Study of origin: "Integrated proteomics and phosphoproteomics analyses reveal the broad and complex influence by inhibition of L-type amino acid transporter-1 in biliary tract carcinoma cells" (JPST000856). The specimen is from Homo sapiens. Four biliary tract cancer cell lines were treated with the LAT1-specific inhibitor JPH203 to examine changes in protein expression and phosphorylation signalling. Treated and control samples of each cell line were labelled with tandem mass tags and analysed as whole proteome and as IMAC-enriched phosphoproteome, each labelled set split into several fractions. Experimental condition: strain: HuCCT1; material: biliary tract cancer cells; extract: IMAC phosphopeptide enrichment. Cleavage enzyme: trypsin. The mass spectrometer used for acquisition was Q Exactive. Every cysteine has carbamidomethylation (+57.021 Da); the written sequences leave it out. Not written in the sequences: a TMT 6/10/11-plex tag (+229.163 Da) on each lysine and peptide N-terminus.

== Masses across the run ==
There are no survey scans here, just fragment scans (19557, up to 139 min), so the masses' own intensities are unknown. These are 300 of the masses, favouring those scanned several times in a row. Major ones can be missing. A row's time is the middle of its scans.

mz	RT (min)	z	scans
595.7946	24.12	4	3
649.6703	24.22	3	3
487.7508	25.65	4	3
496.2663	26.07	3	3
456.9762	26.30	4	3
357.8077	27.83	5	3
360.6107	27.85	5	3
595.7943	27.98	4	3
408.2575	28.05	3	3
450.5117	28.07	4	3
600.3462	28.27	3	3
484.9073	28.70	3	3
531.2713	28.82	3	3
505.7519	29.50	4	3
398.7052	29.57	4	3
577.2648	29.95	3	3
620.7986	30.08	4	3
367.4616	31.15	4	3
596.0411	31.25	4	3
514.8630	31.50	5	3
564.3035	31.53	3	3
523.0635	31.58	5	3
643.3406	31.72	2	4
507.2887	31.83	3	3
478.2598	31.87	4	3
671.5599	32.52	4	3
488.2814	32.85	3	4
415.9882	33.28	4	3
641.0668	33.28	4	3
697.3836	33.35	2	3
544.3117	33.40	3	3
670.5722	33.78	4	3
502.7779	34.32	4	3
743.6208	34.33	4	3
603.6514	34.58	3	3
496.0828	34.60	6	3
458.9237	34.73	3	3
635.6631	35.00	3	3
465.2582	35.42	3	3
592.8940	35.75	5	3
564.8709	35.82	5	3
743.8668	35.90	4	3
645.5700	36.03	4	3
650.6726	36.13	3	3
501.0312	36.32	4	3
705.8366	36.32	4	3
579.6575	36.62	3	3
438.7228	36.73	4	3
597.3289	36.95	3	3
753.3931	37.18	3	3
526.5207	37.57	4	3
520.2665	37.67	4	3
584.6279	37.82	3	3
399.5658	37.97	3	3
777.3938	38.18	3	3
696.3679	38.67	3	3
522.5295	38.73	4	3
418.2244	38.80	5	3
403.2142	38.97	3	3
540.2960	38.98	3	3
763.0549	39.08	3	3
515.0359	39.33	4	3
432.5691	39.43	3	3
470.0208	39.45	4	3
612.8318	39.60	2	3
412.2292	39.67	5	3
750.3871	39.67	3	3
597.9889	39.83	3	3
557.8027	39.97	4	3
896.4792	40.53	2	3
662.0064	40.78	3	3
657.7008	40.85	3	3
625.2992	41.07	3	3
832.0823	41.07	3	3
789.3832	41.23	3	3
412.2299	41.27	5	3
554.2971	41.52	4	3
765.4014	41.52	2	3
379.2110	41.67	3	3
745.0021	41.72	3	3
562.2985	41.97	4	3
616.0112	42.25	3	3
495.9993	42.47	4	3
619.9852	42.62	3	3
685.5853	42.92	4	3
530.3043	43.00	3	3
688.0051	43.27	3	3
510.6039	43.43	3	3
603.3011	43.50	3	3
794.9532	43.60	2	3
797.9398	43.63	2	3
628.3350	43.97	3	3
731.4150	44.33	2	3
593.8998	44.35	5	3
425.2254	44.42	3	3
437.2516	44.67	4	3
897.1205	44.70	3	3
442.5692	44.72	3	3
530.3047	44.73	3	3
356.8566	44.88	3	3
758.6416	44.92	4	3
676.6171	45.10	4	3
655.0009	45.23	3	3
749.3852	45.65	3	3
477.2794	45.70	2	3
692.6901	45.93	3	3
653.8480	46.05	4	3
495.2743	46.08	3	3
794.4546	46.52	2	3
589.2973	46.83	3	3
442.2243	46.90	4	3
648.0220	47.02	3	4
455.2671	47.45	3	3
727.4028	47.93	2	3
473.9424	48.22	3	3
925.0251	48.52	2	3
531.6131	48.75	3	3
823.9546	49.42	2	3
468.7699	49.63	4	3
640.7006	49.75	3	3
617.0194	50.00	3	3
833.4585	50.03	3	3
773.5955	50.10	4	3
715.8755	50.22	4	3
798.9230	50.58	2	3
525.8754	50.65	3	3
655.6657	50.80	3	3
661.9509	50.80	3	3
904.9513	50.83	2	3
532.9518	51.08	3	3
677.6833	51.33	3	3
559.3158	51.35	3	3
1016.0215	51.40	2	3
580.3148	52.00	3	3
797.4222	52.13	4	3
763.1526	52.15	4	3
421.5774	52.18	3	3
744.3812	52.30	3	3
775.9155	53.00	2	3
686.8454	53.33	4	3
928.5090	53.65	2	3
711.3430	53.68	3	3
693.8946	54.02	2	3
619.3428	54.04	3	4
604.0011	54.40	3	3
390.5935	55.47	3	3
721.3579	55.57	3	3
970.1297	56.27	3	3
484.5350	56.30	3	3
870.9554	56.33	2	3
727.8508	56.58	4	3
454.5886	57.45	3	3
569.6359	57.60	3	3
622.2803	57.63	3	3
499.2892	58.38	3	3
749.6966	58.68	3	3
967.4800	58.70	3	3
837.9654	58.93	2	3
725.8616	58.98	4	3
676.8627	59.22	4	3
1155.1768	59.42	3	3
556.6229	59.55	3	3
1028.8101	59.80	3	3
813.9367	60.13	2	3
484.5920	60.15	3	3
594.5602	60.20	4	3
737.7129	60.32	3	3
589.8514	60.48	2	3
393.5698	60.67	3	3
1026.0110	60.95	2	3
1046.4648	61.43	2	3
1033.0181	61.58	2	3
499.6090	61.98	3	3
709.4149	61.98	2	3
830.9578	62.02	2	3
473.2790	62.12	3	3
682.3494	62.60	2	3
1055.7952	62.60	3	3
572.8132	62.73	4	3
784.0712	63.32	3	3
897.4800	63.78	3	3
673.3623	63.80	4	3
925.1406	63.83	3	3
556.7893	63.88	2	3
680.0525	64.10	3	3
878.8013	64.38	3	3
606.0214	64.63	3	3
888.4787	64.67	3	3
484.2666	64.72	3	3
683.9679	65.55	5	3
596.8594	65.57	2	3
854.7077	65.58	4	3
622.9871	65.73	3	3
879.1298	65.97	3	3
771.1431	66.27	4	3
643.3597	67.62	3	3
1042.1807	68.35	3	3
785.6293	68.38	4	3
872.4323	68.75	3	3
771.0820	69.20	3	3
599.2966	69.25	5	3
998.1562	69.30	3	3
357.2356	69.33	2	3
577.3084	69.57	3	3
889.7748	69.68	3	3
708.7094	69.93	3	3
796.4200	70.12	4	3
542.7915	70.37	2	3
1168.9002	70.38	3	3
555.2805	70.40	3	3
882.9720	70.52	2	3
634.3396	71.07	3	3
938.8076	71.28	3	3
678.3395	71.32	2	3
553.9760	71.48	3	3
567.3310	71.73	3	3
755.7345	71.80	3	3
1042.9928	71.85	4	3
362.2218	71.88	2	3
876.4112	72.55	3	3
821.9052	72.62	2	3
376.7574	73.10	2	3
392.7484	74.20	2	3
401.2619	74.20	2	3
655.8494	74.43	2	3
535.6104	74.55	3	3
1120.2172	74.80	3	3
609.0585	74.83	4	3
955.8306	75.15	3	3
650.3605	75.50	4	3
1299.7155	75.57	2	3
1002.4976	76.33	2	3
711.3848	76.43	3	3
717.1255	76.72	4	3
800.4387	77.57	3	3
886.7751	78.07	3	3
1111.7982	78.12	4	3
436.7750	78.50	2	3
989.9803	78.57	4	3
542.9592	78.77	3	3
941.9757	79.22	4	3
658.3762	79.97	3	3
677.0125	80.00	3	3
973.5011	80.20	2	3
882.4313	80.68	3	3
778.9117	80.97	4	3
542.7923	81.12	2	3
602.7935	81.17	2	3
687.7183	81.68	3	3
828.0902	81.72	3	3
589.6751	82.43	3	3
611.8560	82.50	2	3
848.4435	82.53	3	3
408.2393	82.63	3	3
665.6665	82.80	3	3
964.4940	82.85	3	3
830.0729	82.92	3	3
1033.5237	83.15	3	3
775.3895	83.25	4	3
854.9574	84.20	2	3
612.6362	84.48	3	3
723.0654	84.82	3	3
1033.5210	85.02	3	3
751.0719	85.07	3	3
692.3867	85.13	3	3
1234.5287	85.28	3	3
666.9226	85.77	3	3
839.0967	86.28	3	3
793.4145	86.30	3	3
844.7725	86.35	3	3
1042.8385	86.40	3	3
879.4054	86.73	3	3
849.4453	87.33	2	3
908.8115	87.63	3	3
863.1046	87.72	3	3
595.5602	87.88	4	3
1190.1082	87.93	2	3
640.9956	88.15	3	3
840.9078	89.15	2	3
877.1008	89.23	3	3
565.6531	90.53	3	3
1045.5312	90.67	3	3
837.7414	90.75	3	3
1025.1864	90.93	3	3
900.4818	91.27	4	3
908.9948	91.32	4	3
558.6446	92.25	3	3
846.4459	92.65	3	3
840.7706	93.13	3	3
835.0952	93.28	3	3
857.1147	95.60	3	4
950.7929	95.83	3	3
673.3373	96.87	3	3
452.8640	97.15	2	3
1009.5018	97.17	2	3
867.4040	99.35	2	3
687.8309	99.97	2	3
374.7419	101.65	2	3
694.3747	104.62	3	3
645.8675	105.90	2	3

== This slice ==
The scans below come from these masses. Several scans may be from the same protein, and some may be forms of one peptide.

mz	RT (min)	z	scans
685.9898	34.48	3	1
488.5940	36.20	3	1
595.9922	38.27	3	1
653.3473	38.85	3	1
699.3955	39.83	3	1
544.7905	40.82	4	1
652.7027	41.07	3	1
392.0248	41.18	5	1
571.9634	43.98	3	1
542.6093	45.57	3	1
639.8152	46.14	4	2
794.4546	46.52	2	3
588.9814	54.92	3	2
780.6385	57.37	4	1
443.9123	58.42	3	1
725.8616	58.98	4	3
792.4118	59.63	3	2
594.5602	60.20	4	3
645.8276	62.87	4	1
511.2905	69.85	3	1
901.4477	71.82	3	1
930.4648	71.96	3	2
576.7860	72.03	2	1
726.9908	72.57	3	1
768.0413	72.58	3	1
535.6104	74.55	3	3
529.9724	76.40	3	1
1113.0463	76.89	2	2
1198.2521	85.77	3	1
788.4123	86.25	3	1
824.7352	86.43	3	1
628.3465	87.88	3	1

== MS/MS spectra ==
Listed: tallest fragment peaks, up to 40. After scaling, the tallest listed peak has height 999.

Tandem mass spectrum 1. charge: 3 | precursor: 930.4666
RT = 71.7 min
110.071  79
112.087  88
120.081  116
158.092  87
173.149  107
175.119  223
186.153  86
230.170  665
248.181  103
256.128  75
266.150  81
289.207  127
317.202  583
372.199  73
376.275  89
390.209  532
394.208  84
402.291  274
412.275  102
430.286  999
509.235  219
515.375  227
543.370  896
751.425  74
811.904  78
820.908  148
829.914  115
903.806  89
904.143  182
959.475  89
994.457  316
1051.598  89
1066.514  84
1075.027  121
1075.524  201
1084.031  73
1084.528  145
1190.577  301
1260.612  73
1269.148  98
Matched peaks:
y1 +R: 175.12
y3 +QS: 390.21
y9: 994.46
y11 +PV: 1190.58
b1 +S: 317.20
b2 +L: 430.29
b3 +L: 543.37
b8: 1051.60
y1-NH3: 158.09
y3-H2O: 372.20
y10-H2O: 1075.52
y15-H3PO4(2+): 820.91
y20-H3PO4(2+): 1075.03
b2-H2O: 412.28
b12-H3PO4(2+): 751.43
a1: 289.21
a2: 402.29
a3: 515.38
PSA internal: 256.13
PPA internal: 266.15
PPAQ internal: 394.21
PPAQD internal: 509.24
Imm-R-NH3: 112.09
Imm-F: 120.08
tag ion: 230.17
Possible sequences:
#1 SLLPPAQDQPRS(+79.97)PVPSAFSDQSR: 90%
Protein: Serine/arginine repetitive matrix protein 2 (SRRM2, Q9UQ35)

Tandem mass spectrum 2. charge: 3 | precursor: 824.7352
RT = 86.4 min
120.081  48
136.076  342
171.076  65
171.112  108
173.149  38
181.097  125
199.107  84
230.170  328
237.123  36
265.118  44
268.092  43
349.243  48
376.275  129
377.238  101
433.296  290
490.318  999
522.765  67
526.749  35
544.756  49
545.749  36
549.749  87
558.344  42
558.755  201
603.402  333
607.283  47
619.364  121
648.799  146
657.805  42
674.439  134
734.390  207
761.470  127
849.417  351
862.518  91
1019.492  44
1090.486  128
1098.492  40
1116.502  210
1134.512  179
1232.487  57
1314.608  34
Matched peaks:
y1 +K: 376.28
y2 +G: 433.30
y4 +LG: 603.40
b1 +F: 377.24
b2 +L: 490.32
b3 +E: 619.36
b8: 1232.49
b7-H3PO4: 1019.49
b8-H3PO4: 1134.51
a1: 349.24
LG internal: 171.11
PT-H2O internal: 181.10
PT internal: 199.11
TY-CO internal: 237.12
TY internal: 265.12
Imm-F: 120.08
Imm-Y: 136.08
tag ion: 230.17
Possible sequences:
#1 FLEEN(+0.98)S(+79.97)SDPTYTSSLGGK as its M+1 isotope: 75%
Protein: Ephrin type-B receptor 4 (EPHB4, P54760), if the peptide is right

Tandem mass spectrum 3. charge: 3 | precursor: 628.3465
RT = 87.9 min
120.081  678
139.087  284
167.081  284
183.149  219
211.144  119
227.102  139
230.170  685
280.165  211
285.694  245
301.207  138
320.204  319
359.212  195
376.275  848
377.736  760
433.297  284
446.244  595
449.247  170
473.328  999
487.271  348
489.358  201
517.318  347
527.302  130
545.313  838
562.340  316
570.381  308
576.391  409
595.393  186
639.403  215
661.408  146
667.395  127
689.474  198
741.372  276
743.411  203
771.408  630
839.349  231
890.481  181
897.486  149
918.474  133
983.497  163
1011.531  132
Matched peaks:
y1 +K: 376.28
y2 +L: 489.36
y3 +S: 576.39
y4 +L: 689.47
b1 +A: 301.21
b5: 839.35
b5-H3PO4: 741.37
b7-H3PO4: 983.50
tag ion: 230.17
Possible sequences:
#1 AQS(+79.97)ENLELLSLK: 99%
Protein: Hyccin (HYCC1, Q9BYI3)

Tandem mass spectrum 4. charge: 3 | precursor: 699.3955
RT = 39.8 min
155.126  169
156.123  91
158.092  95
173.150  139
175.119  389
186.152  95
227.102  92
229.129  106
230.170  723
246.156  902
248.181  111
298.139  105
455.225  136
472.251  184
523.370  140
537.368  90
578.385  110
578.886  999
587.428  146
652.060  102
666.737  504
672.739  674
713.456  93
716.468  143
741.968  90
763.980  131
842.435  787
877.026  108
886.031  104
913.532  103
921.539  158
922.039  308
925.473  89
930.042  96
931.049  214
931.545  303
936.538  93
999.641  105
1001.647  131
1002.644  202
Matched peaks:
y1 +R: 175.12
y2 +A: 246.16
y4 +PE: 472.25
y8: 842.44
b1 +K: 587.43
b2 +E: 716.47
b3(2+) +K: 537.37
y1-NH3: 158.09
y2-NH3: 229.13
y4-NH3: 455.23
y9-H3PO4: 925.47
b4-H3PO4(2+): 578.89
b7-H3PO4(2+): 713.46
b8-H3PO4(2+): 763.98
b10-H3PO4(2+): 877.03
parent-H3PO4(3+): 666.74
PE internal: 227.10
PEA internal: 298.14
tag ion: 230.17
Possible sequences:
#1 KEKT(+79.97)PATTPEAR: 99%
Protein: THO complex subunit 2 (THOC2, Q8NI27)

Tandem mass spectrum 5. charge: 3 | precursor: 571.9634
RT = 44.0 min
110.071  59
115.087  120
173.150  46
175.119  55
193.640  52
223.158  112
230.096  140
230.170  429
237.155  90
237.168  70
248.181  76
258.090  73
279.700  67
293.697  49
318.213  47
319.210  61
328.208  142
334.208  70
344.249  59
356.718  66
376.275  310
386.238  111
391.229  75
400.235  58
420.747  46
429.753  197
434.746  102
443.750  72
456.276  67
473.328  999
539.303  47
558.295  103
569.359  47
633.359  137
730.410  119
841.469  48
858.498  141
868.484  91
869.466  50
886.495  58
Matched peaks:
y1 +K: 376.28
y2 +P: 473.33
y2(2+): 237.17
y3 +C: 633.36
y4 +P: 730.41
b1(2+) +R: 193.64
b2(2+) +S: 237.16
b3(2+) +L: 293.70
b2-NH3: 456.28
b3-NH3: 569.36
b4-H3PO4(2+): 328.21
b5-H3PO4(2+): 356.72
b6-H3PO4(2+): 400.24
b7-H3PO4: 886.50
b7-H3PO4(2+): 443.75
parent-H3PO4(3+): 539.30
PC-CO internal: 230.10
PC internal: 258.09
tag ion: 230.17
Possible sequences:
#1 RSLS(+79.97)GSSPCPK: 98%
Protein: Serine/arginine repetitive matrix protein 2 (SRRM2, Q9UQ35)

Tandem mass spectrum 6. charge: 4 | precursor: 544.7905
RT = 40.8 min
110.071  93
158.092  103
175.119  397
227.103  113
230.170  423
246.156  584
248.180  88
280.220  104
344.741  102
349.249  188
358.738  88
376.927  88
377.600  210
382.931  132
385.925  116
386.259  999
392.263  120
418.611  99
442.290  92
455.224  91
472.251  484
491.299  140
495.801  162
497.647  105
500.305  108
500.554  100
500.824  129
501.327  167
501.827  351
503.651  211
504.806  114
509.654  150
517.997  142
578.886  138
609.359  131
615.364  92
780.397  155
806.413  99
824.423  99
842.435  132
Relative to scan 4, the neutral mass is about 79.97 Da heavier. Recurring here: that scan's y1, y2 and y4.
Matched peaks:
y1 +R: 175.12
y2 +A: 246.16
y4 +PE: 472.25
b2(2+) +KE: 358.74
y1-NH3: 158.09
y4-NH3: 455.22
y8-H3PO4: 824.42
b4-H3PO4(2+): 578.89
tag ion: 230.17
Possible sequences:
#1 KEKT(+79.97)PATT(+79.97)PEAR: 70%
#2 KEKT(+79.97)PAT(+79.97)TPEAR: 20%
Protein: THO complex subunit 2 (THOC2, Q8NI27)

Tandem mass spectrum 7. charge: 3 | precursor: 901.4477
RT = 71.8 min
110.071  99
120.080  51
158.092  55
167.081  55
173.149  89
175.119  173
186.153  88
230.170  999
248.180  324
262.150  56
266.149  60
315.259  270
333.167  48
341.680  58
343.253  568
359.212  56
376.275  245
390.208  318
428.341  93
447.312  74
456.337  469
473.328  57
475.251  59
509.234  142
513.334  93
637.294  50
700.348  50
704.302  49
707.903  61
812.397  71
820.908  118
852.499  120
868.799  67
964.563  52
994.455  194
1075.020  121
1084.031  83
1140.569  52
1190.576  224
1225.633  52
Against scan 1, the neutral mass is about 87.06 Da lighter. Recurring here: that scan's y1, y3, y9 and y11. Shifted by that mass: that scan's b8 to 964.56 (b7 here).
Matched peaks:
y1 +R: 175.12
y2 +S: 262.15
y3 +Q: 390.21
y9: 994.46
y11 +PV: 1190.58
b1 +L: 343.25
b2 +L: 456.34
b7: 964.56
y1-NH3: 158.09
y15-H3PO4(2+): 820.91
y20-H3PO4(2+): 1075.02
b11-H3PO4(2+): 707.90
a1: 315.26
a2: 428.34
parent-H3PO4(3+): 868.80
PPA internal: 266.15
PPAQD internal: 509.23
PPAQDQ internal: 637.29
Imm-F: 120.08
tag ion: 230.17
Possible sequences:
#1 LLPPAQDQPRS(+79.97)PVPSAFSDQSR: 90%
Protein: Serine/arginine repetitive matrix protein 2 (SRRM2, Q9UQ35)

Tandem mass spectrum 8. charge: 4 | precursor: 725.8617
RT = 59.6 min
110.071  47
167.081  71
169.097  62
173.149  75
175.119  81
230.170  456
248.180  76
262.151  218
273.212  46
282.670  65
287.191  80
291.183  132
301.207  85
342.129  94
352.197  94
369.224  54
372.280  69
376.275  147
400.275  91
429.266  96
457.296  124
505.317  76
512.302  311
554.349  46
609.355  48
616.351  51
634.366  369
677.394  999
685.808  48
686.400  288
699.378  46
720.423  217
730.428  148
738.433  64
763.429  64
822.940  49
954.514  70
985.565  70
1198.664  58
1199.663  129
Matched peaks:
y1 +K: 376.28
y2 +E: 505.32
y4 +PQ: 730.43
b1 +A: 301.21
b2 +Q: 429.27
y3-NH3: 616.35
y11-H3PO4(2+): 822.94
b3-H3PO4: 512.30
b4-H3PO4: 609.36
b6-H3PO4: 763.43
a1: 273.21
tag ion: 230.17
Possible sequences:
#1 AQT(+79.97)PPGPSLSGSKS(+79.97)PCPQEK: 60%
#2 AQT(+79.97)PPGPSLS(+79.97)GSKSPCPQEK: 15%
#3 AQT(+79.97)PPGPSLSGS(+79.97)KSPCPQEK: 15%
Protein: Serine/arginine repetitive matrix protein 2 (SRRM2, Q9UQ35)

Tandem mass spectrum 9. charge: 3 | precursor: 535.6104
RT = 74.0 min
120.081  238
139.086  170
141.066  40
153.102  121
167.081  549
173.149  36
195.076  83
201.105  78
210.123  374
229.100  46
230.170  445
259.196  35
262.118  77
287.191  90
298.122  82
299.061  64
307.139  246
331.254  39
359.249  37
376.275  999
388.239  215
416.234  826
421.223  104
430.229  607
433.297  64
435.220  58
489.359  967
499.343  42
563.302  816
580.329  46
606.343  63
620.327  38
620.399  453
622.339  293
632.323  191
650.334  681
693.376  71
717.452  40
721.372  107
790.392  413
Matched peaks:
y1 +K: 376.28
y2 +L: 489.36
y3 +M: 620.40
y4 +P: 717.45
b1 +G: 287.19
b2 +E: 416.23
b3 +F: 563.30
b4 +S: 650.33
b5 +A: 721.37
y1-NH3: 359.25
b4-H2O: 632.32
b6-H3PO4: 790.39
a1: 259.20
a2: 388.24
a4: 622.34
a5: 693.38
PM-CO internal: 201.11
PM internal: 229.10
Imm-F: 120.08
tag ion: 230.17
Possible sequences:
#1 GEFSAS(+79.97)PMLK: 99%
Protein: Serine/arginine repetitive matrix protein 2 (SRRM2, Q9UQ35)

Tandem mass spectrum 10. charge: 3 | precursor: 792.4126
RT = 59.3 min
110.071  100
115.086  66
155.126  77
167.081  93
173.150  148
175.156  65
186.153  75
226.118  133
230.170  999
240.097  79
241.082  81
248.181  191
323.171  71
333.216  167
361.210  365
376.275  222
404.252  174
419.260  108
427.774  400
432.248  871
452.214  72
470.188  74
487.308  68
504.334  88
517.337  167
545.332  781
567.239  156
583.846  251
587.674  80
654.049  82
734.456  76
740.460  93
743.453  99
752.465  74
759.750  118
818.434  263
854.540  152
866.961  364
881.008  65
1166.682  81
Matched peaks:
y1 +K: 376.28
y2 +Q: 504.33
y5 +PPR: 854.54
y5(2+): 427.77
b1 +M: 361.21
b2 +A: 432.25
b3 +L: 545.33
y2-NH3: 487.31
y4-NH3: 740.46
y5-NH3(2+): 419.26
y9-H3PO4: 1166.68
y9-H3PO4(2+): 583.85
y13-H3PO4(2+): 818.43
y14-H3PO4(2+): 866.96
a1: 333.22
a2: 404.25
a3: 517.34
parent-H3PO4(3+): 759.75
PQ internal: 226.12
PPQ internal: 323.17
PPQE internal: 452.21
PQED internal: 470.19
PPQED internal: 567.24
tag ion: 230.17
Possible sequences:
#1 MALPPQEDATAS(+79.97)PPRQK: 80%
#2 MALPPQEDAT(+79.97)ASPPRQK: 20%
Protein: Serine/arginine repetitive matrix protein 2 (SRRM2, Q9UQ35)

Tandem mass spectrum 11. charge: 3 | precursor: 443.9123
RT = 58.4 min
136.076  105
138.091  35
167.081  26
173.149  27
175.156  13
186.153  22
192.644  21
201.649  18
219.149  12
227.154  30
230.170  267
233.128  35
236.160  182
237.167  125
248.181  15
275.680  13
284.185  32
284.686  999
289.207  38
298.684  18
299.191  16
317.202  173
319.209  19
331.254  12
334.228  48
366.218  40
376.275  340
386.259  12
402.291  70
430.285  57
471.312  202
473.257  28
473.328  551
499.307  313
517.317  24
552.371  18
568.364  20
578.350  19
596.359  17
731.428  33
Matched peaks:
y1 +K: 376.28
y2 +P: 473.33
y2(2+): 237.17
b1 +S: 317.20
b2 +I: 430.29
b3-H3PO4: 499.31
b4-H3PO4: 596.36
a1: 289.21
a2: 402.29
Imm-Y: 136.08
tag ion: 230.17
Possible sequences:
#1 SIS(+79.97)PYPK: 75%
#2 SISPY(+79.97)PK: 25%
Protein: Serine/arginine repetitive matrix protein 2 (SRRM2, Q9UQ35) (or a close relative)

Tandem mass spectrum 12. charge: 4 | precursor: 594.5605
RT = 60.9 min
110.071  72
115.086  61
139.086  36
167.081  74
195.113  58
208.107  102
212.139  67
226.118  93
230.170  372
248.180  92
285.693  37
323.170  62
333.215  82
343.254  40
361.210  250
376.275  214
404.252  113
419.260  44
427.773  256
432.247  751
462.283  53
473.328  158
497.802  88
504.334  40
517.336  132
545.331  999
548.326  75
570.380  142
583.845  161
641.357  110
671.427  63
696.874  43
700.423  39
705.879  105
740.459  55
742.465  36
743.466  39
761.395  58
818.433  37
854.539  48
Matched peaks:
y1 +K: 376.28
y2 +Q: 504.33
y5 +PPR: 854.54
y5(2+): 427.77
b1 +M: 361.21
b2 +A: 432.25
b3 +L: 545.33
y4-NH3: 740.46
y5-NH3(2+): 419.26
y6-H3PO4(2+): 462.28
y7-H3PO4(2+): 497.80
y8-H3PO4(2+): 548.33
y9-H3PO4(2+): 583.85
y10-H3PO4(2+): 641.36
y11-H3PO4(2+): 705.88
y13-H3PO4(2+): 818.43
a1: 333.22
a2: 404.25
a3: 517.34
PP internal: 195.11
PQ internal: 226.12
PPQ internal: 323.17
tag ion: 230.17
Possible sequences:
#1 MALPPQEDATAS(+79.97)PPRQK: 99%
Protein: Serine/arginine repetitive matrix protein 2 (SRRM2, Q9UQ35)

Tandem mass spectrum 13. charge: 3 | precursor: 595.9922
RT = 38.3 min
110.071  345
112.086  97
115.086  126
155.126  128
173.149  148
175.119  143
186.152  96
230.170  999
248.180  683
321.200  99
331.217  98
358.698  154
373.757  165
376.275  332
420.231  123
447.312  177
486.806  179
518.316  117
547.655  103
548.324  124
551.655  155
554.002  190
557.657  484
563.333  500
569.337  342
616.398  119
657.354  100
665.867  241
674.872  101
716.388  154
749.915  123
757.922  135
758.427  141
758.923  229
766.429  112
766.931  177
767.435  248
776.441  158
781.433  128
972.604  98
Matched peaks:
y1 +K: 376.28
y4(2+) +LTR: 373.76
y6 +PE: 972.60
y6(2+): 486.81
y3-NH3: 616.40
b5-H3PO4: 716.39
b5-H3PO4(2+): 358.70
parent-H3PO4(3+): 563.33
Imm-R-NH3: 112.09
tag ion: 230.17
Possible sequences:
#1 SSRSS(+79.97)PELTRK: 60%
#2 S(+79.97)SRSSPELTRK: 15%
#3 SS(+79.97)RSSPELTRK: 10%
#4 SSRS(+79.97)SPELTRK: 5%
Protein: Serine/arginine repetitive matrix protein 2 (SRRM2, Q9UQ35)

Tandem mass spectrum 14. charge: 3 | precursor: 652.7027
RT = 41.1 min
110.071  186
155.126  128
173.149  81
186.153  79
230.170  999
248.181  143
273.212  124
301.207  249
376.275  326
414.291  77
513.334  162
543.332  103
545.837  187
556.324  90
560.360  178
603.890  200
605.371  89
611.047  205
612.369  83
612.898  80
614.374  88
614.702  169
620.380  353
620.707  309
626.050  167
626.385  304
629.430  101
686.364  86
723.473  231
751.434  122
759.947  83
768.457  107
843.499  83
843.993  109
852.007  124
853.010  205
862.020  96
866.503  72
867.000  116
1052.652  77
Matched peaks:
y1 +K: 376.28
y2 +H: 513.33
y4 +PI: 723.47
y8(2+): 545.84
b1 +A: 301.21
b2 +I: 414.29
b3 +E: 543.33
b5-H3PO4: 768.46
a1: 273.21
Imm-H: 110.07
tag ion: 230.17
Possible sequences:
#1 AIERS(+79.97)PGGRPIHK: 99%
Protein: Mitochondrial fission regulator 2 (MTFR2, Q6P444)

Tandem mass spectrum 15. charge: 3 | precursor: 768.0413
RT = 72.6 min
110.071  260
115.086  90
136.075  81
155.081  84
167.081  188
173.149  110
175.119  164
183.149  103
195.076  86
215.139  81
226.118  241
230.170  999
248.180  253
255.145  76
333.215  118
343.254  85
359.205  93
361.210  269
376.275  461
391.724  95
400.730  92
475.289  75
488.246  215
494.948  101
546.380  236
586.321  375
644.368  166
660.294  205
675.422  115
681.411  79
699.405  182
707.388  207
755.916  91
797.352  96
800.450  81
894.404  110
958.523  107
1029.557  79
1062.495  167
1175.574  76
Matched peaks:
y1 +R: 175.12
y3 +SP: 359.21
y4 +E: 488.25
y6 +GD: 660.29
y7 +H: 797.35
y8 +P: 894.40
b1 +M: 361.21
b3 +PQ: 586.32
b4 +L: 699.41
b5 +T: 800.45
b7 +AS: 958.52
b8 +A: 1029.56
y2-NH3: 255.15
y10-H3PO4: 1062.50
y11-H3PO4: 1175.57
a1: 333.22
Imm-H: 110.07
tag ion: 230.17
Possible sequences:
#1 MPQLTASAIVS(+79.97)PHGDESPR: 99%
Protein: TAF6-like RNA polymerase II p300/CBP-associated factor-associated factor 65 kDa subunit 6L (TAF6L, Q9Y6J9)

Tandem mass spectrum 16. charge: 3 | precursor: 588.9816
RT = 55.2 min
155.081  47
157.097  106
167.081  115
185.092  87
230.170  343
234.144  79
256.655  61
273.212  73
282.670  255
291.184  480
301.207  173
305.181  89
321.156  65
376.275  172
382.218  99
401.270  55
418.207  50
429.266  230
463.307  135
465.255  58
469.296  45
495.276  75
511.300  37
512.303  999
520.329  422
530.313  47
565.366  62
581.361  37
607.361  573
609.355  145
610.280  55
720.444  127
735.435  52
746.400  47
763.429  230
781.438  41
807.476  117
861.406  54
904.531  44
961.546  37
Matched peaks:
y1 +K: 376.28
y2 +S: 463.31
y3 +G: 520.33
y4 +S: 607.36
y5 +L: 720.44
y6 +S: 807.48
y7 +P: 904.53
y8 +G: 961.55
b1 +A: 301.21
b2 +Q: 429.27
b3 +T(+79.97): 610.28
b6 +PPG: 861.41
b3-H3PO4: 512.30
b4-H3PO4: 609.36
b6-H3PO4: 763.43
a1: 273.21
a2: 401.27
PG internal: 155.08
PS-CO internal: 157.10
PS-H2O internal: 167.08
PS internal: 185.09
tag ion: 230.17
Possible sequences:
#1 AQT(+79.97)PPGPSLSGSK: 99%
Protein: Serine/arginine repetitive matrix protein 2 (SRRM2, Q9UQ35)

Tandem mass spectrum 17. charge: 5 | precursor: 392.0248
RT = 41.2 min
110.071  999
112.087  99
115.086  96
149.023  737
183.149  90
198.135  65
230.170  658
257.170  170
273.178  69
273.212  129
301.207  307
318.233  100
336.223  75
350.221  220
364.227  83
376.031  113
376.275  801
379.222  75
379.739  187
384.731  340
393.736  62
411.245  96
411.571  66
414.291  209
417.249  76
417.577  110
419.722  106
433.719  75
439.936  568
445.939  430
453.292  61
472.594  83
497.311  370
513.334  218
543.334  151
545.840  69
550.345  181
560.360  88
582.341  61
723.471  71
Same neutral mass as scan 14, in a different charge state and at about the same time. Recurring here: that scan's b1, b2, b3, y1, y2, y4 and y8(2+).
Matched peaks:
y1 +K: 376.28
y2 +H: 513.33
y2(2+): 257.17
y4 +PI: 723.47
y7(2+) +GGR: 497.31
y8(2+) +P: 545.84
y8(3+): 364.23
b1 +A: 301.21
b2 +I: 414.29
b3 +E: 543.33
b4(2+) +R: 350.22
b5(2+) +S(+79.97): 433.72
b5-H3PO4(2+): 384.73
a1: 273.21
Imm-H: 110.07
Imm-R-NH3: 112.09
tag ion: 230.17
Possible sequences:
#1 AIERS(+79.97)PGGRPIHK: 99%
Protein: Mitochondrial fission regulator 2 (MTFR2, Q6P444)

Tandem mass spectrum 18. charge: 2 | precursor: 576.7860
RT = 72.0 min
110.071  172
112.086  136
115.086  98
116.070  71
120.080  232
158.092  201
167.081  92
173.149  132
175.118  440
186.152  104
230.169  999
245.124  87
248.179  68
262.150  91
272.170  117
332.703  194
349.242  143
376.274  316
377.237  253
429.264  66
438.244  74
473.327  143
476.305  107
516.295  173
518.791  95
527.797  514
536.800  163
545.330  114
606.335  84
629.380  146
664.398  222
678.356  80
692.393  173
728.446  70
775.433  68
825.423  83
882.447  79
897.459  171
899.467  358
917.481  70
Matched peaks:
y1 +R: 175.12
y2 +S: 262.15
b1 +F: 377.24
b2 +V: 476.31
y1-NH3: 158.09
y2-NH3: 245.12
y6-H3PO4: 678.36
b3-H3PO4: 545.33
b4-H3PO4: 692.39
a1: 349.24
parent-H3PO4(2+): 527.80
Imm-R-NH3: 112.09
Imm-F: 120.08
tag ion: 230.17
Possible sequences:
#1 FVS(+79.97)FTSR: 95%
Protein: Ephexin-1 (NGEF, Q8N5V2)

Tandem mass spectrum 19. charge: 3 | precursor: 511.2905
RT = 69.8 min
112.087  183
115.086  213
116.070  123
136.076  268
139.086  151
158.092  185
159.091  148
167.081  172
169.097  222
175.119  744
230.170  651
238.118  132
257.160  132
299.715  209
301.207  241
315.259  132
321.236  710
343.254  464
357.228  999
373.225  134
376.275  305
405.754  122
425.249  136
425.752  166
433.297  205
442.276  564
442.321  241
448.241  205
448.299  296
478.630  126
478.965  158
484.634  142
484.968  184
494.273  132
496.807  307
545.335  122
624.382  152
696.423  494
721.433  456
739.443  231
Matched peaks:
y1 +R: 175.12
y4 +PAV: 442.28
b1 +L: 343.25
b2 +V: 442.32
b3(2+) +R: 299.72
b4(2+) +D: 357.23
b5(2+) +P: 405.75
y1-NH3: 158.09
y2-NH3: 257.16
y4-NH3: 425.25
y6-H3PO4: 624.38
y7-H3PO4: 721.43
b4-NH3: 696.42
b7-H3PO4(2+): 496.81
b8-H3PO4(2+): 545.34
a1: 315.26
parent-H3PO4(3+): 478.63
PA internal: 169.10
Imm-R-NH3: 112.09
tag ion: 230.17
parent-H3PO4(3+) M+1: 478.97
Possible sequences:
#1 LVRDPLS(+79.97)PAVR: 99%
Protein: Mitochondrial fission regulator 2 (MTFR2, Q6P444)

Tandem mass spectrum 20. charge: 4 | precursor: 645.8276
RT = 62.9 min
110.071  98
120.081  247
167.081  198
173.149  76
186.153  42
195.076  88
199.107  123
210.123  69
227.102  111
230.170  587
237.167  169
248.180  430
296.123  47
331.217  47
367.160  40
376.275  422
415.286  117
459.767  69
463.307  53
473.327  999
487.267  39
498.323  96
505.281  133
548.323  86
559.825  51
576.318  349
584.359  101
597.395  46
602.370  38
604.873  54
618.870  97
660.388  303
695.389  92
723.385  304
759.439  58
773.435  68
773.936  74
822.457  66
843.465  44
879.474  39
Matched peaks:
y1 +K: 376.28
y2 +P: 473.33
y2(2+): 237.17
y3 +E: 602.37
b1 +T: 331.22
b3 +SS: 505.28
b4 +A: 576.32
b5 +F: 723.39
b6 +V: 822.46
b7 +G: 879.47
b8(2+) +K: 618.87
y3-H2O: 584.36
b3-H2O: 487.27
b9-H3PO4(2+): 660.39
b11-H3PO4(2+): 773.44
a4: 548.32
a5: 695.39
PE-CO internal: 199.11
PE internal: 227.10
GK internal: 415.29
Imm-F: 120.08
tag ion: 230.17
b11-H3PO4(2+) M+1: 773.94
Possible sequences:
#1 TSSAFVGKT(+79.97)PEAS(+79.97)PEPK: 99%
Protein: 26S proteasome non-ATPase regulatory subunit 1 (PSMD1, Q99460)

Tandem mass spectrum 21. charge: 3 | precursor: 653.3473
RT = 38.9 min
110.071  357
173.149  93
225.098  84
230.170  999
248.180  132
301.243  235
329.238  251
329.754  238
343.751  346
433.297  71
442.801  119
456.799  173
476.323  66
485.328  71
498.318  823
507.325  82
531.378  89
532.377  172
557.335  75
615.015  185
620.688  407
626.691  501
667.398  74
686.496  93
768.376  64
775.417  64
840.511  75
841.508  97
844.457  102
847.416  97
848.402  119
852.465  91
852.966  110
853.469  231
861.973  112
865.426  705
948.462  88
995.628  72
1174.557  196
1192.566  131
Matched peaks:
y7: 768.38
y8 +P: 865.43
b1 +V: 329.24
b2 +K: 686.50
b2(2+): 343.75
b4(2+) +PE: 456.80
y8-H2O: 847.42
y8-NH3: 848.40
y9-H3PO4: 948.46
y11-H3PO4: 1174.56
b5-H3PO4: 995.63
b5-H3PO4(2+): 498.32
a1: 301.24
parent-H3PO4(3+): 620.69
SH internal: 225.10
Imm-H: 110.07
tag ion: 230.17
Possible sequences:
#1 VKPET(+79.97)PPRQSHSG: 90%
Protein: Serine/arginine repetitive matrix protein 2 (SRRM2, Q9UQ35)

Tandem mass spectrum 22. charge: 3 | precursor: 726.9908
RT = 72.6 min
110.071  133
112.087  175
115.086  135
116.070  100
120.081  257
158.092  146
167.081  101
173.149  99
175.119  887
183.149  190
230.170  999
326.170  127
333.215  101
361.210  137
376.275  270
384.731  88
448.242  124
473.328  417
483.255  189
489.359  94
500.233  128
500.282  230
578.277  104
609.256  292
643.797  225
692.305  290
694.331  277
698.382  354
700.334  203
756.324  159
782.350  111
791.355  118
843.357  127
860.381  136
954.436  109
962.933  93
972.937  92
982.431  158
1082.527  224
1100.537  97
Matched peaks:
y1 +R: 175.12
y4 +PLD: 500.28
y6 +PT: 698.38
y10: 1100.54
b1 +M: 361.21
b2 +S: 448.24
y1-NH3: 158.09
y4-NH3: 483.26
y10-H2O: 1082.53
a1: 333.22
PLD internal: 326.17
Imm-R-NH3: 112.09
Imm-F: 120.08
tag ion: 230.17
Possible sequences:
#1 MSCFS(+79.97)RPSMSPTPLDR as its M+1 isotope: 55%
#2 MSCFSRPSMS(+79.97)PTPLDR as its M+1 isotope: 25%
Protein: Serine/arginine repetitive matrix protein 2 (SRRM2, Q9UQ35), if the peptide is right

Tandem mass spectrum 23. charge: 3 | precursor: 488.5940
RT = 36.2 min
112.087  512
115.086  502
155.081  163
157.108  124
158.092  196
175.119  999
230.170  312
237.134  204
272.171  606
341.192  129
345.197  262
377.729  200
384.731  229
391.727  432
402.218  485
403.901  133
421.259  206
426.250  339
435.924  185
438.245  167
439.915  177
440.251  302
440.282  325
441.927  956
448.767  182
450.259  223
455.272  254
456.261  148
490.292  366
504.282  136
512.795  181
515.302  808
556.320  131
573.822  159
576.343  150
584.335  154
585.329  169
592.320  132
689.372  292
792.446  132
Matched peaks:
y1 +R: 175.12
b1 +D: 345.20
b2 +G: 402.22
b3 +L: 515.30
b5(2+) +PR: 384.73
y1-H2O: 157.11
y1-NH3: 158.09
y6-H3PO4(2+): 377.73
b6-H2O(2+): 426.25
Imm-R-NH3: 112.09
tag ion: 230.17
Possible sequences:
#1 DGLPRTPS(+79.97)RR: 80%
#2 DGLPRT(+79.97)PSRR: 15%
Protein: Serine/arginine repetitive matrix protein 2 (SRRM2, Q9UQ35)

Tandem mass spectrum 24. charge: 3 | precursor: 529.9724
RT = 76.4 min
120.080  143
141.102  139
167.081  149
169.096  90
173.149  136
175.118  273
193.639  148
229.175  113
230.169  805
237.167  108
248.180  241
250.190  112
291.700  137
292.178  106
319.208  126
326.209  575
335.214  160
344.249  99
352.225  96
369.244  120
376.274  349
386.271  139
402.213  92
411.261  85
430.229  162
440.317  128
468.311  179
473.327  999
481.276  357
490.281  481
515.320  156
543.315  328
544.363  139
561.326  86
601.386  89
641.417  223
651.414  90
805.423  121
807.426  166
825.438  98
Matched peaks:
y1 +K: 376.27
y2 +P: 473.33
y2(2+): 237.17
y3 +A: 544.36
y4 +P: 641.42
b1 +R: 386.27
b1(2+): 193.64
b3(2+) +VP: 291.70
y6-H2O(2+): 411.26
b2-NH3: 468.31
b4-H3PO4: 651.41
b4-H3PO4(2+): 326.21
tag ion: 230.17
Possible sequences:
#1 RVPS(+79.97)PTPAPK: 85%
#2 RVPSPT(+79.97)PAPK: 10%
Protein: Serine/arginine repetitive matrix protein 2 (SRRM2, Q9UQ35)

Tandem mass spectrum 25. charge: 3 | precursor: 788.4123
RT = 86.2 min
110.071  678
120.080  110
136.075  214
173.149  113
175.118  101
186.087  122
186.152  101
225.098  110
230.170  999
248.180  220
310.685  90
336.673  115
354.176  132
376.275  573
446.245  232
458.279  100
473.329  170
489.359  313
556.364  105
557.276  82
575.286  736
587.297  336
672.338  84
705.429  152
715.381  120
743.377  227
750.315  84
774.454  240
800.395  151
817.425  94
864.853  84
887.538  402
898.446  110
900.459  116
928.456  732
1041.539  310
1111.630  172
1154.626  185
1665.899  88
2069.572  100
Matched peaks:
y1 +K: 376.28
y2 +L: 489.36
y4 +SE: 705.43
b2 +SE: 446.25
b3 +E: 575.29
b4 +P: 672.34
b5 +A: 743.38
b6 +G: 800.40
b7 +Q: 928.46
b8 +I: 1041.54
b9 +L: 1154.63
y5-H3PO4: 774.45
y6-H3PO4: 887.54
y8-H3PO4: 1111.63
b3-H2O: 557.28
a5: 715.38
a7: 900.46
GQ internal: 186.09
SH internal: 225.10
PAGQ internal: 354.18
Imm-H: 110.07
tag ion: 230.17
Possible sequences:
#1 SEEPAGQILSHLS(+79.97)SELK: 95%
Protein: Serine/arginine repetitive matrix protein 2 (SRRM2, Q9UQ35)

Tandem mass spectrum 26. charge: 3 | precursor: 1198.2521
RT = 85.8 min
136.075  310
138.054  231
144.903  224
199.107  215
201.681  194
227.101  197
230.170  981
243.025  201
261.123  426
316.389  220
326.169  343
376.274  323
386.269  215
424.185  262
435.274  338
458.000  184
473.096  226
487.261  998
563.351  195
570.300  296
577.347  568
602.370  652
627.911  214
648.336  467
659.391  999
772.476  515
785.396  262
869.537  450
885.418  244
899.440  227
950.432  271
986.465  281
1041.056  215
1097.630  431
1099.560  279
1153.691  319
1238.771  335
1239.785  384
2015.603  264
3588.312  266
Matched peaks:
y1 +K: 376.27
y3 +PE: 602.37
y4 +G: 659.39
y5 +L: 772.48
y8 +PEV: 1097.63
b4: 648.34
b5 +H: 785.40
b6 +N: 899.44
b7 +S: 986.47
b8 +L: 1099.56
PEV internal: 326.17
PYY internal: 424.19
Imm-Y: 136.08
tag ion: 230.17
Possible sequences:
#1 ETTSHNSLTT(+79.97)PCYTPYYVAPEVLGPEK: 40%
#2 ETTSHNSLTTPCYT(+79.97)PYYVAPEVLGPEK: 15%
#3 ETTSHNSLTTPCYTPYY(+79.97)VAPEVLGPEK: 10%
#4 ETTSHNSLTTPCYTPY(+79.97)YVAPEVLGPEK: 10%
Protein: MAP kinase-activated protein kinase 2 (MAPKAPK2, P49137), if the peptide is right

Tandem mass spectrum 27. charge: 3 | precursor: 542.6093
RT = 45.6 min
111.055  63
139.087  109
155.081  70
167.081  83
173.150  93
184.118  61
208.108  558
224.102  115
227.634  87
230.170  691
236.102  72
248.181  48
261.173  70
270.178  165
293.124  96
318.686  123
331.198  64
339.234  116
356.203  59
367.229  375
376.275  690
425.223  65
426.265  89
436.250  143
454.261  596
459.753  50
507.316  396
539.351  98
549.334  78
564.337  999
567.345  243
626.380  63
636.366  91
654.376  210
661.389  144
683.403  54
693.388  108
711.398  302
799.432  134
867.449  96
Matched peaks:
y1 +K: 376.28
y2 +M: 507.32
y3 +G: 564.34
y4 +P: 661.39
y4(2+): 331.20
b1 +H: 367.23
b1(2+): 184.12
b2 +S: 454.26
b2(2+): 227.63
b3 +L: 567.35
b4 +S: 654.38
b5 +G: 711.40
b5(2+): 356.20
b2-H2O: 436.25
b3-H2O: 549.33
b4-H2O: 636.37
b4-H2O(2+): 318.69
b5-H2O: 693.39
b7-H3PO4: 867.45
a1: 339.23
a2: 426.27
a3: 539.35
a4: 626.38
a5: 683.40
PG internal: 155.08
tag ion: 230.17
Possible sequences:
#1 HSLSGSS(+79.97)PGMK: 75%
#2 HSLSGS(+79.97)SPGMK: 25%
Protein: Serine/arginine repetitive matrix protein 2 (SRRM2, Q9UQ35)

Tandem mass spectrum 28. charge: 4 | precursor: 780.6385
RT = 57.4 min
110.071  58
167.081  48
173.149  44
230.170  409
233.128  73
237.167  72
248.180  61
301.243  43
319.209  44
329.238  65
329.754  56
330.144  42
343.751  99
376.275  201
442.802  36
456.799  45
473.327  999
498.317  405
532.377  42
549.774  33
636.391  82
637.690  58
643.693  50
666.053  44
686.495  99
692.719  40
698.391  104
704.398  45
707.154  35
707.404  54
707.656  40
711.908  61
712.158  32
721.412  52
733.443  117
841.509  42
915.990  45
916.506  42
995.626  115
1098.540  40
Matched peaks:
y1 +K: 376.28
y2 +P: 473.33
y2(2+): 237.17
y3 +Y: 636.39
y4 +P: 733.44
b1 +V: 329.24
b2 +K: 686.50
b2(2+): 343.75
b4(2+) +PE: 456.80
b5-H3PO4: 995.63
b5-H3PO4(2+): 498.32
a1: 301.24
Imm-H: 110.07
tag ion: 230.17
Possible sequences:
#1 VKPET(+79.97)PPRQSHS(+79.97)GSIS(+79.97)PYPK: 25%
#2 VKPET(+79.97)PPRQS(+79.97)HSGSIS(+79.97)PYPK: 25%
#3 VKPET(+79.97)PPRQSHSGS(+79.97)IS(+79.97)PYPK: 20%
#4 VKPET(+79.97)PPRQS(+79.97)HS(+79.97)GSISPYPK: 5%
Protein: Serine/arginine repetitive matrix protein 2 (SRRM2, Q9UQ35), if the peptide is right

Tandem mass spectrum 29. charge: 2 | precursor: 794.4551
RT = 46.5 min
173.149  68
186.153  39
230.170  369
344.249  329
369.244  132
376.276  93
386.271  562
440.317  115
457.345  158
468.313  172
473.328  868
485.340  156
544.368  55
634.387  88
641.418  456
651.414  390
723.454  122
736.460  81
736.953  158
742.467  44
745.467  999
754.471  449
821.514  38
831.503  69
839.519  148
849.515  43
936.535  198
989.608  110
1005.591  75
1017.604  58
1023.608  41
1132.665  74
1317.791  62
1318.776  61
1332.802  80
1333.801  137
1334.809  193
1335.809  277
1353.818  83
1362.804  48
Same neutral mass as scan 24, at another charge, but 30 min earlier. Recurring here: scan 24's b1, y1, y2, y3 and y4.
Matched peaks:
y1 +K: 376.28
y2 +P: 473.33
y3 +A: 544.37
y4 +P: 641.42
y5 +T: 742.47
y6 +P: 839.52
b1 +R: 386.27
b2 +V: 485.34
y6-H2O: 821.51
y8-H3PO4: 1005.59
b2-NH3: 468.31
b4-H3PO4: 651.41
b6-H3PO4: 849.52
b8-H3PO4: 1017.60
a2: 457.35
parent-H3PO4(2+): 745.47
tag ion: 230.17
Possible sequences:
#1 RVPS(+79.97)PTPAPK: 99%
Protein: Serine/arginine repetitive matrix protein 2 (SRRM2, Q9UQ35)

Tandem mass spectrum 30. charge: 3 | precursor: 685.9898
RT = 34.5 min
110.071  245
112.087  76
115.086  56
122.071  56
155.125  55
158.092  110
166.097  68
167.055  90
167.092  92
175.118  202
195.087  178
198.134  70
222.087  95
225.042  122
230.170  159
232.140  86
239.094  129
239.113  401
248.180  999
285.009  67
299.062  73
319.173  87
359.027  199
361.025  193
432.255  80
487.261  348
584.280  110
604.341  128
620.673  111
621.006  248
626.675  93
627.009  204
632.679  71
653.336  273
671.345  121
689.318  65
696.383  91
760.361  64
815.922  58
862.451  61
Matched peaks:
y1 +R: 175.12
y2 +G: 232.14
y3 +S: 319.17
y5 +PA: 487.26
y7 +PS: 671.35
y1-NH3: 158.09
parent-H3PO4(3+): 653.34
Imm-H: 110.07
Imm-R-NH3: 112.09
tag ion: 230.17
Possible sequences:
#1 T(+79.97)HTTALAGRS(+79.97)PSPASGR: 65%
#2 THT(+79.97)TALAGRS(+79.97)PSPASGR: 5%
Protein: Serine/arginine repetitive matrix protein 2 (SRRM2, Q9UQ35), if the peptide is right

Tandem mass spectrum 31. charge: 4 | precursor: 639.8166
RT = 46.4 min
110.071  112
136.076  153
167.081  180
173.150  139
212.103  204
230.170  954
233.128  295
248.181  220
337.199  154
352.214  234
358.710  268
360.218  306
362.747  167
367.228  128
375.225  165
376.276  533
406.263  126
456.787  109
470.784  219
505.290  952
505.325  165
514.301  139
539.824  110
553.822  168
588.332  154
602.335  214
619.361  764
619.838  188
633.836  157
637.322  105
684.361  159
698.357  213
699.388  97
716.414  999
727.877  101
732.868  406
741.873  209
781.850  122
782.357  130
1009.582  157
Matched peaks:
y1 +K: 376.28
y3 +NE: 619.36
y4 +P: 716.41
y4(2+): 358.71
b1 +H: 367.23
b2(2+) +K: 362.75
b3(2+) +S: 406.26
b4(2+) +E: 470.78
y3-NH3: 602.34
y4-NH3: 699.39
b5-H3PO4: 1009.58
b5-H3PO4(2+): 505.29
b6-H3PO4(2+): 553.82
b7-H3PO4(2+): 633.84
b8-H3PO4(2+): 698.36
b9-H3PO4(2+): 741.87
b9-H2O(2+): 781.85
b9-NH3(2+): 782.36
PN internal: 212.10
Imm-H: 110.07
Imm-Y: 136.08
tag ion: 230.17
Possible sequences:
#1 HKSES(+79.97)PCESPYPNEK: 98%
Protein: THO complex subunit 2 (THOC2, Q8NI27)

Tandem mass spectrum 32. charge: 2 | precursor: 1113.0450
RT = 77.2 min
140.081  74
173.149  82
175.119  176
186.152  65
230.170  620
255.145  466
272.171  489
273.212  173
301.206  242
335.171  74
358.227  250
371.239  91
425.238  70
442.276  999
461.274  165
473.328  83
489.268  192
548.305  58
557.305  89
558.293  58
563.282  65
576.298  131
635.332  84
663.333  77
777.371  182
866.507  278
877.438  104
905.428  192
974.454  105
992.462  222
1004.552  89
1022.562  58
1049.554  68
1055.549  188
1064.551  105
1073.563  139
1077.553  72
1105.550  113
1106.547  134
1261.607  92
Matched peaks:
y1 +R: 175.12
y2 +P: 272.17
y3 +V: 371.24
y4 +A: 442.28
y5 +D: 557.31
y8 +PVL: 866.51
b1 +A: 301.21
b2 +G: 358.23
b3 +M: 489.27
b4 +S: 576.30
b5 +S: 663.33
b6 +N: 777.37
b7 +Q: 905.43
b8 +S: 992.46
b9 +I: 1105.55
y2-NH3: 255.15
y10-H3PO4: 1022.56
b4-H2O: 558.29
b8-H2O: 974.45
b11-H3PO4: 1261.61
a1: 273.21
a3: 461.27
a4: 548.31
a5: 635.33
a7: 877.44
a9: 1077.55
PVLD internal: 425.24
tag ion: 230.17
b9 M+1: 1106.55
Possible sequences:
#1 AGMSSNQSISS(+79.97)PVLDAVPR: 80%
#2 AGMSSNQSIS(+79.97)SPVLDAVPR: 15%
Protein: Serine/arginine repetitive matrix protein 2 (SRRM2, Q9UQ35)

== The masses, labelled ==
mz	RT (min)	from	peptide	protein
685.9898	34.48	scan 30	T(+79.97)HTTALAGRS(+79.97)PSPASGR (uncertain)	SRRM2, if the peptide is right
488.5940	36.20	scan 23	DGLPRTPS(+79.97)RR (site uncertain)	SRRM2
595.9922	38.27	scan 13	SSRSS(+79.97)PELTRK (site uncertain)	SRRM2
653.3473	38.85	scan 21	VKPET(+79.97)PPRQSHSG	SRRM2
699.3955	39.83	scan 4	KEKT(+79.97)PATTPEAR	THOC2
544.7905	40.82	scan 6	KEKT(+79.97)PATT(+79.97)PEAR (site uncertain)	THOC2
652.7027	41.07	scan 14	AIERS(+79.97)PGGRPIHK	MTFR2
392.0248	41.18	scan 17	AIERS(+79.97)PGGRPIHK	MTFR2
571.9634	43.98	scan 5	RSLS(+79.97)GSSPCPK	SRRM2
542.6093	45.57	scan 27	HSLSGSS(+79.97)PGMK (site uncertain)	SRRM2
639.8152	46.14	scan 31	HKSES(+79.97)PCESPYPNEK	THOC2
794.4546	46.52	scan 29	RVPS(+79.97)PTPAPK	SRRM2
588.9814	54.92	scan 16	AQT(+79.97)PPGPSLSGSK	SRRM2
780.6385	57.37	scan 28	VKPET(+79.97)PPRQSHS(+79.97)GSIS(+79.97)PYPK (only a guess)	SRRM2, if the peptide is right
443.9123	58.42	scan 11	SIS(+79.97)PYPK (site uncertain)	SRRM2 (or a close relative)
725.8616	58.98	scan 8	AQT(+79.97)PPGPSLSGSKS(+79.97)PCPQEK (site uncertain)	SRRM2
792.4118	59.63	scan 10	MALPPQEDATAS(+79.97)PPRQK (site uncertain)	SRRM2
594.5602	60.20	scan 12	MALPPQEDATAS(+79.97)PPRQK	SRRM2
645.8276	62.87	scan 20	TSSAFVGKT(+79.97)PEAS(+79.97)PEPK	PSMD1
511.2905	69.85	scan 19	LVRDPLS(+79.97)PAVR	MTFR2
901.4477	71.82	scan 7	LLPPAQDQPRS(+79.97)PVPSAFSDQSR	SRRM2
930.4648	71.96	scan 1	SLLPPAQDQPRS(+79.97)PVPSAFSDQSR	SRRM2
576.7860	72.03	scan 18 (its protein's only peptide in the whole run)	FVS(+79.97)FTSR	NGEF (rests on one peptide)
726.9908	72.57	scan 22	MSCFS(+79.97)RPSMSPTPLDR as its M+1 isotope (uncertain)	SRRM2, if the peptide is right
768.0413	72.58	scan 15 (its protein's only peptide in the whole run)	MPQLTASAIVS(+79.97)PHGDESPR	TAF6L (rests on one peptide)
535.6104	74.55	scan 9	GEFSAS(+79.97)PMLK	SRRM2
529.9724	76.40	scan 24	RVPS(+79.97)PTPAPK (site uncertain)	SRRM2
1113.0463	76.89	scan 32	AGMSSNQSISS(+79.97)PVLDAVPR (site uncertain)	SRRM2
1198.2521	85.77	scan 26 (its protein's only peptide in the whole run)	ETTSHNSLTT(+79.97)PCYTPYYVAPEVLGPEK (only a guess)	MAPKAPK2, if the peptide is right (rests on one peptide)
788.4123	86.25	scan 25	SEEPAGQILSHLS(+79.97)SELK	SRRM2
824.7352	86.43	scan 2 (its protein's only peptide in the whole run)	FLEEN(+0.98)S(+79.97)SDPTYTSSLGGK as its M+1 isotope (uncertain)	EPHB4, if the peptide is right (rests on one peptide)
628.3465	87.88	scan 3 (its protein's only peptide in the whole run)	AQS(+79.97)ENLELLSLK	HYCC1 (rests on one peptide)

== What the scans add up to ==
- Scans 1, 5, 7, 8, 9, 10, 11, 12, 13, 16, 21, 23, 24, 25, 27, 29 and 32: 15 peptides of Serine/arginine repetitive matrix protein 2 (SRRM2, Q9UQ35). These scans cover residues 777-787, 979-998, 1001-1020, 1119-1128, 1168-1184, 1245-1261, 1394-1412, 1429-1438, 1457-1467, 1690-1700, 2438-2460 and 2578-2587 of its 2752 residues. 1 of the peptides could also come from a close relative. Scans 22, 28 and 30 may belong here too.
- Scans 4, 6 and 31: 2 peptides of THO complex subunit 2 (THOC2, Q8NI27). These scans cover residues 1282-1293 and 1512-1526 of its 1593 residues.
- Scans 14, 17 and 19: 2 peptides of Mitochondrial fission regulator 2 (MTFR2, Q6P444). These scans cover residues 113-123 and 287-299 of its 385 residues.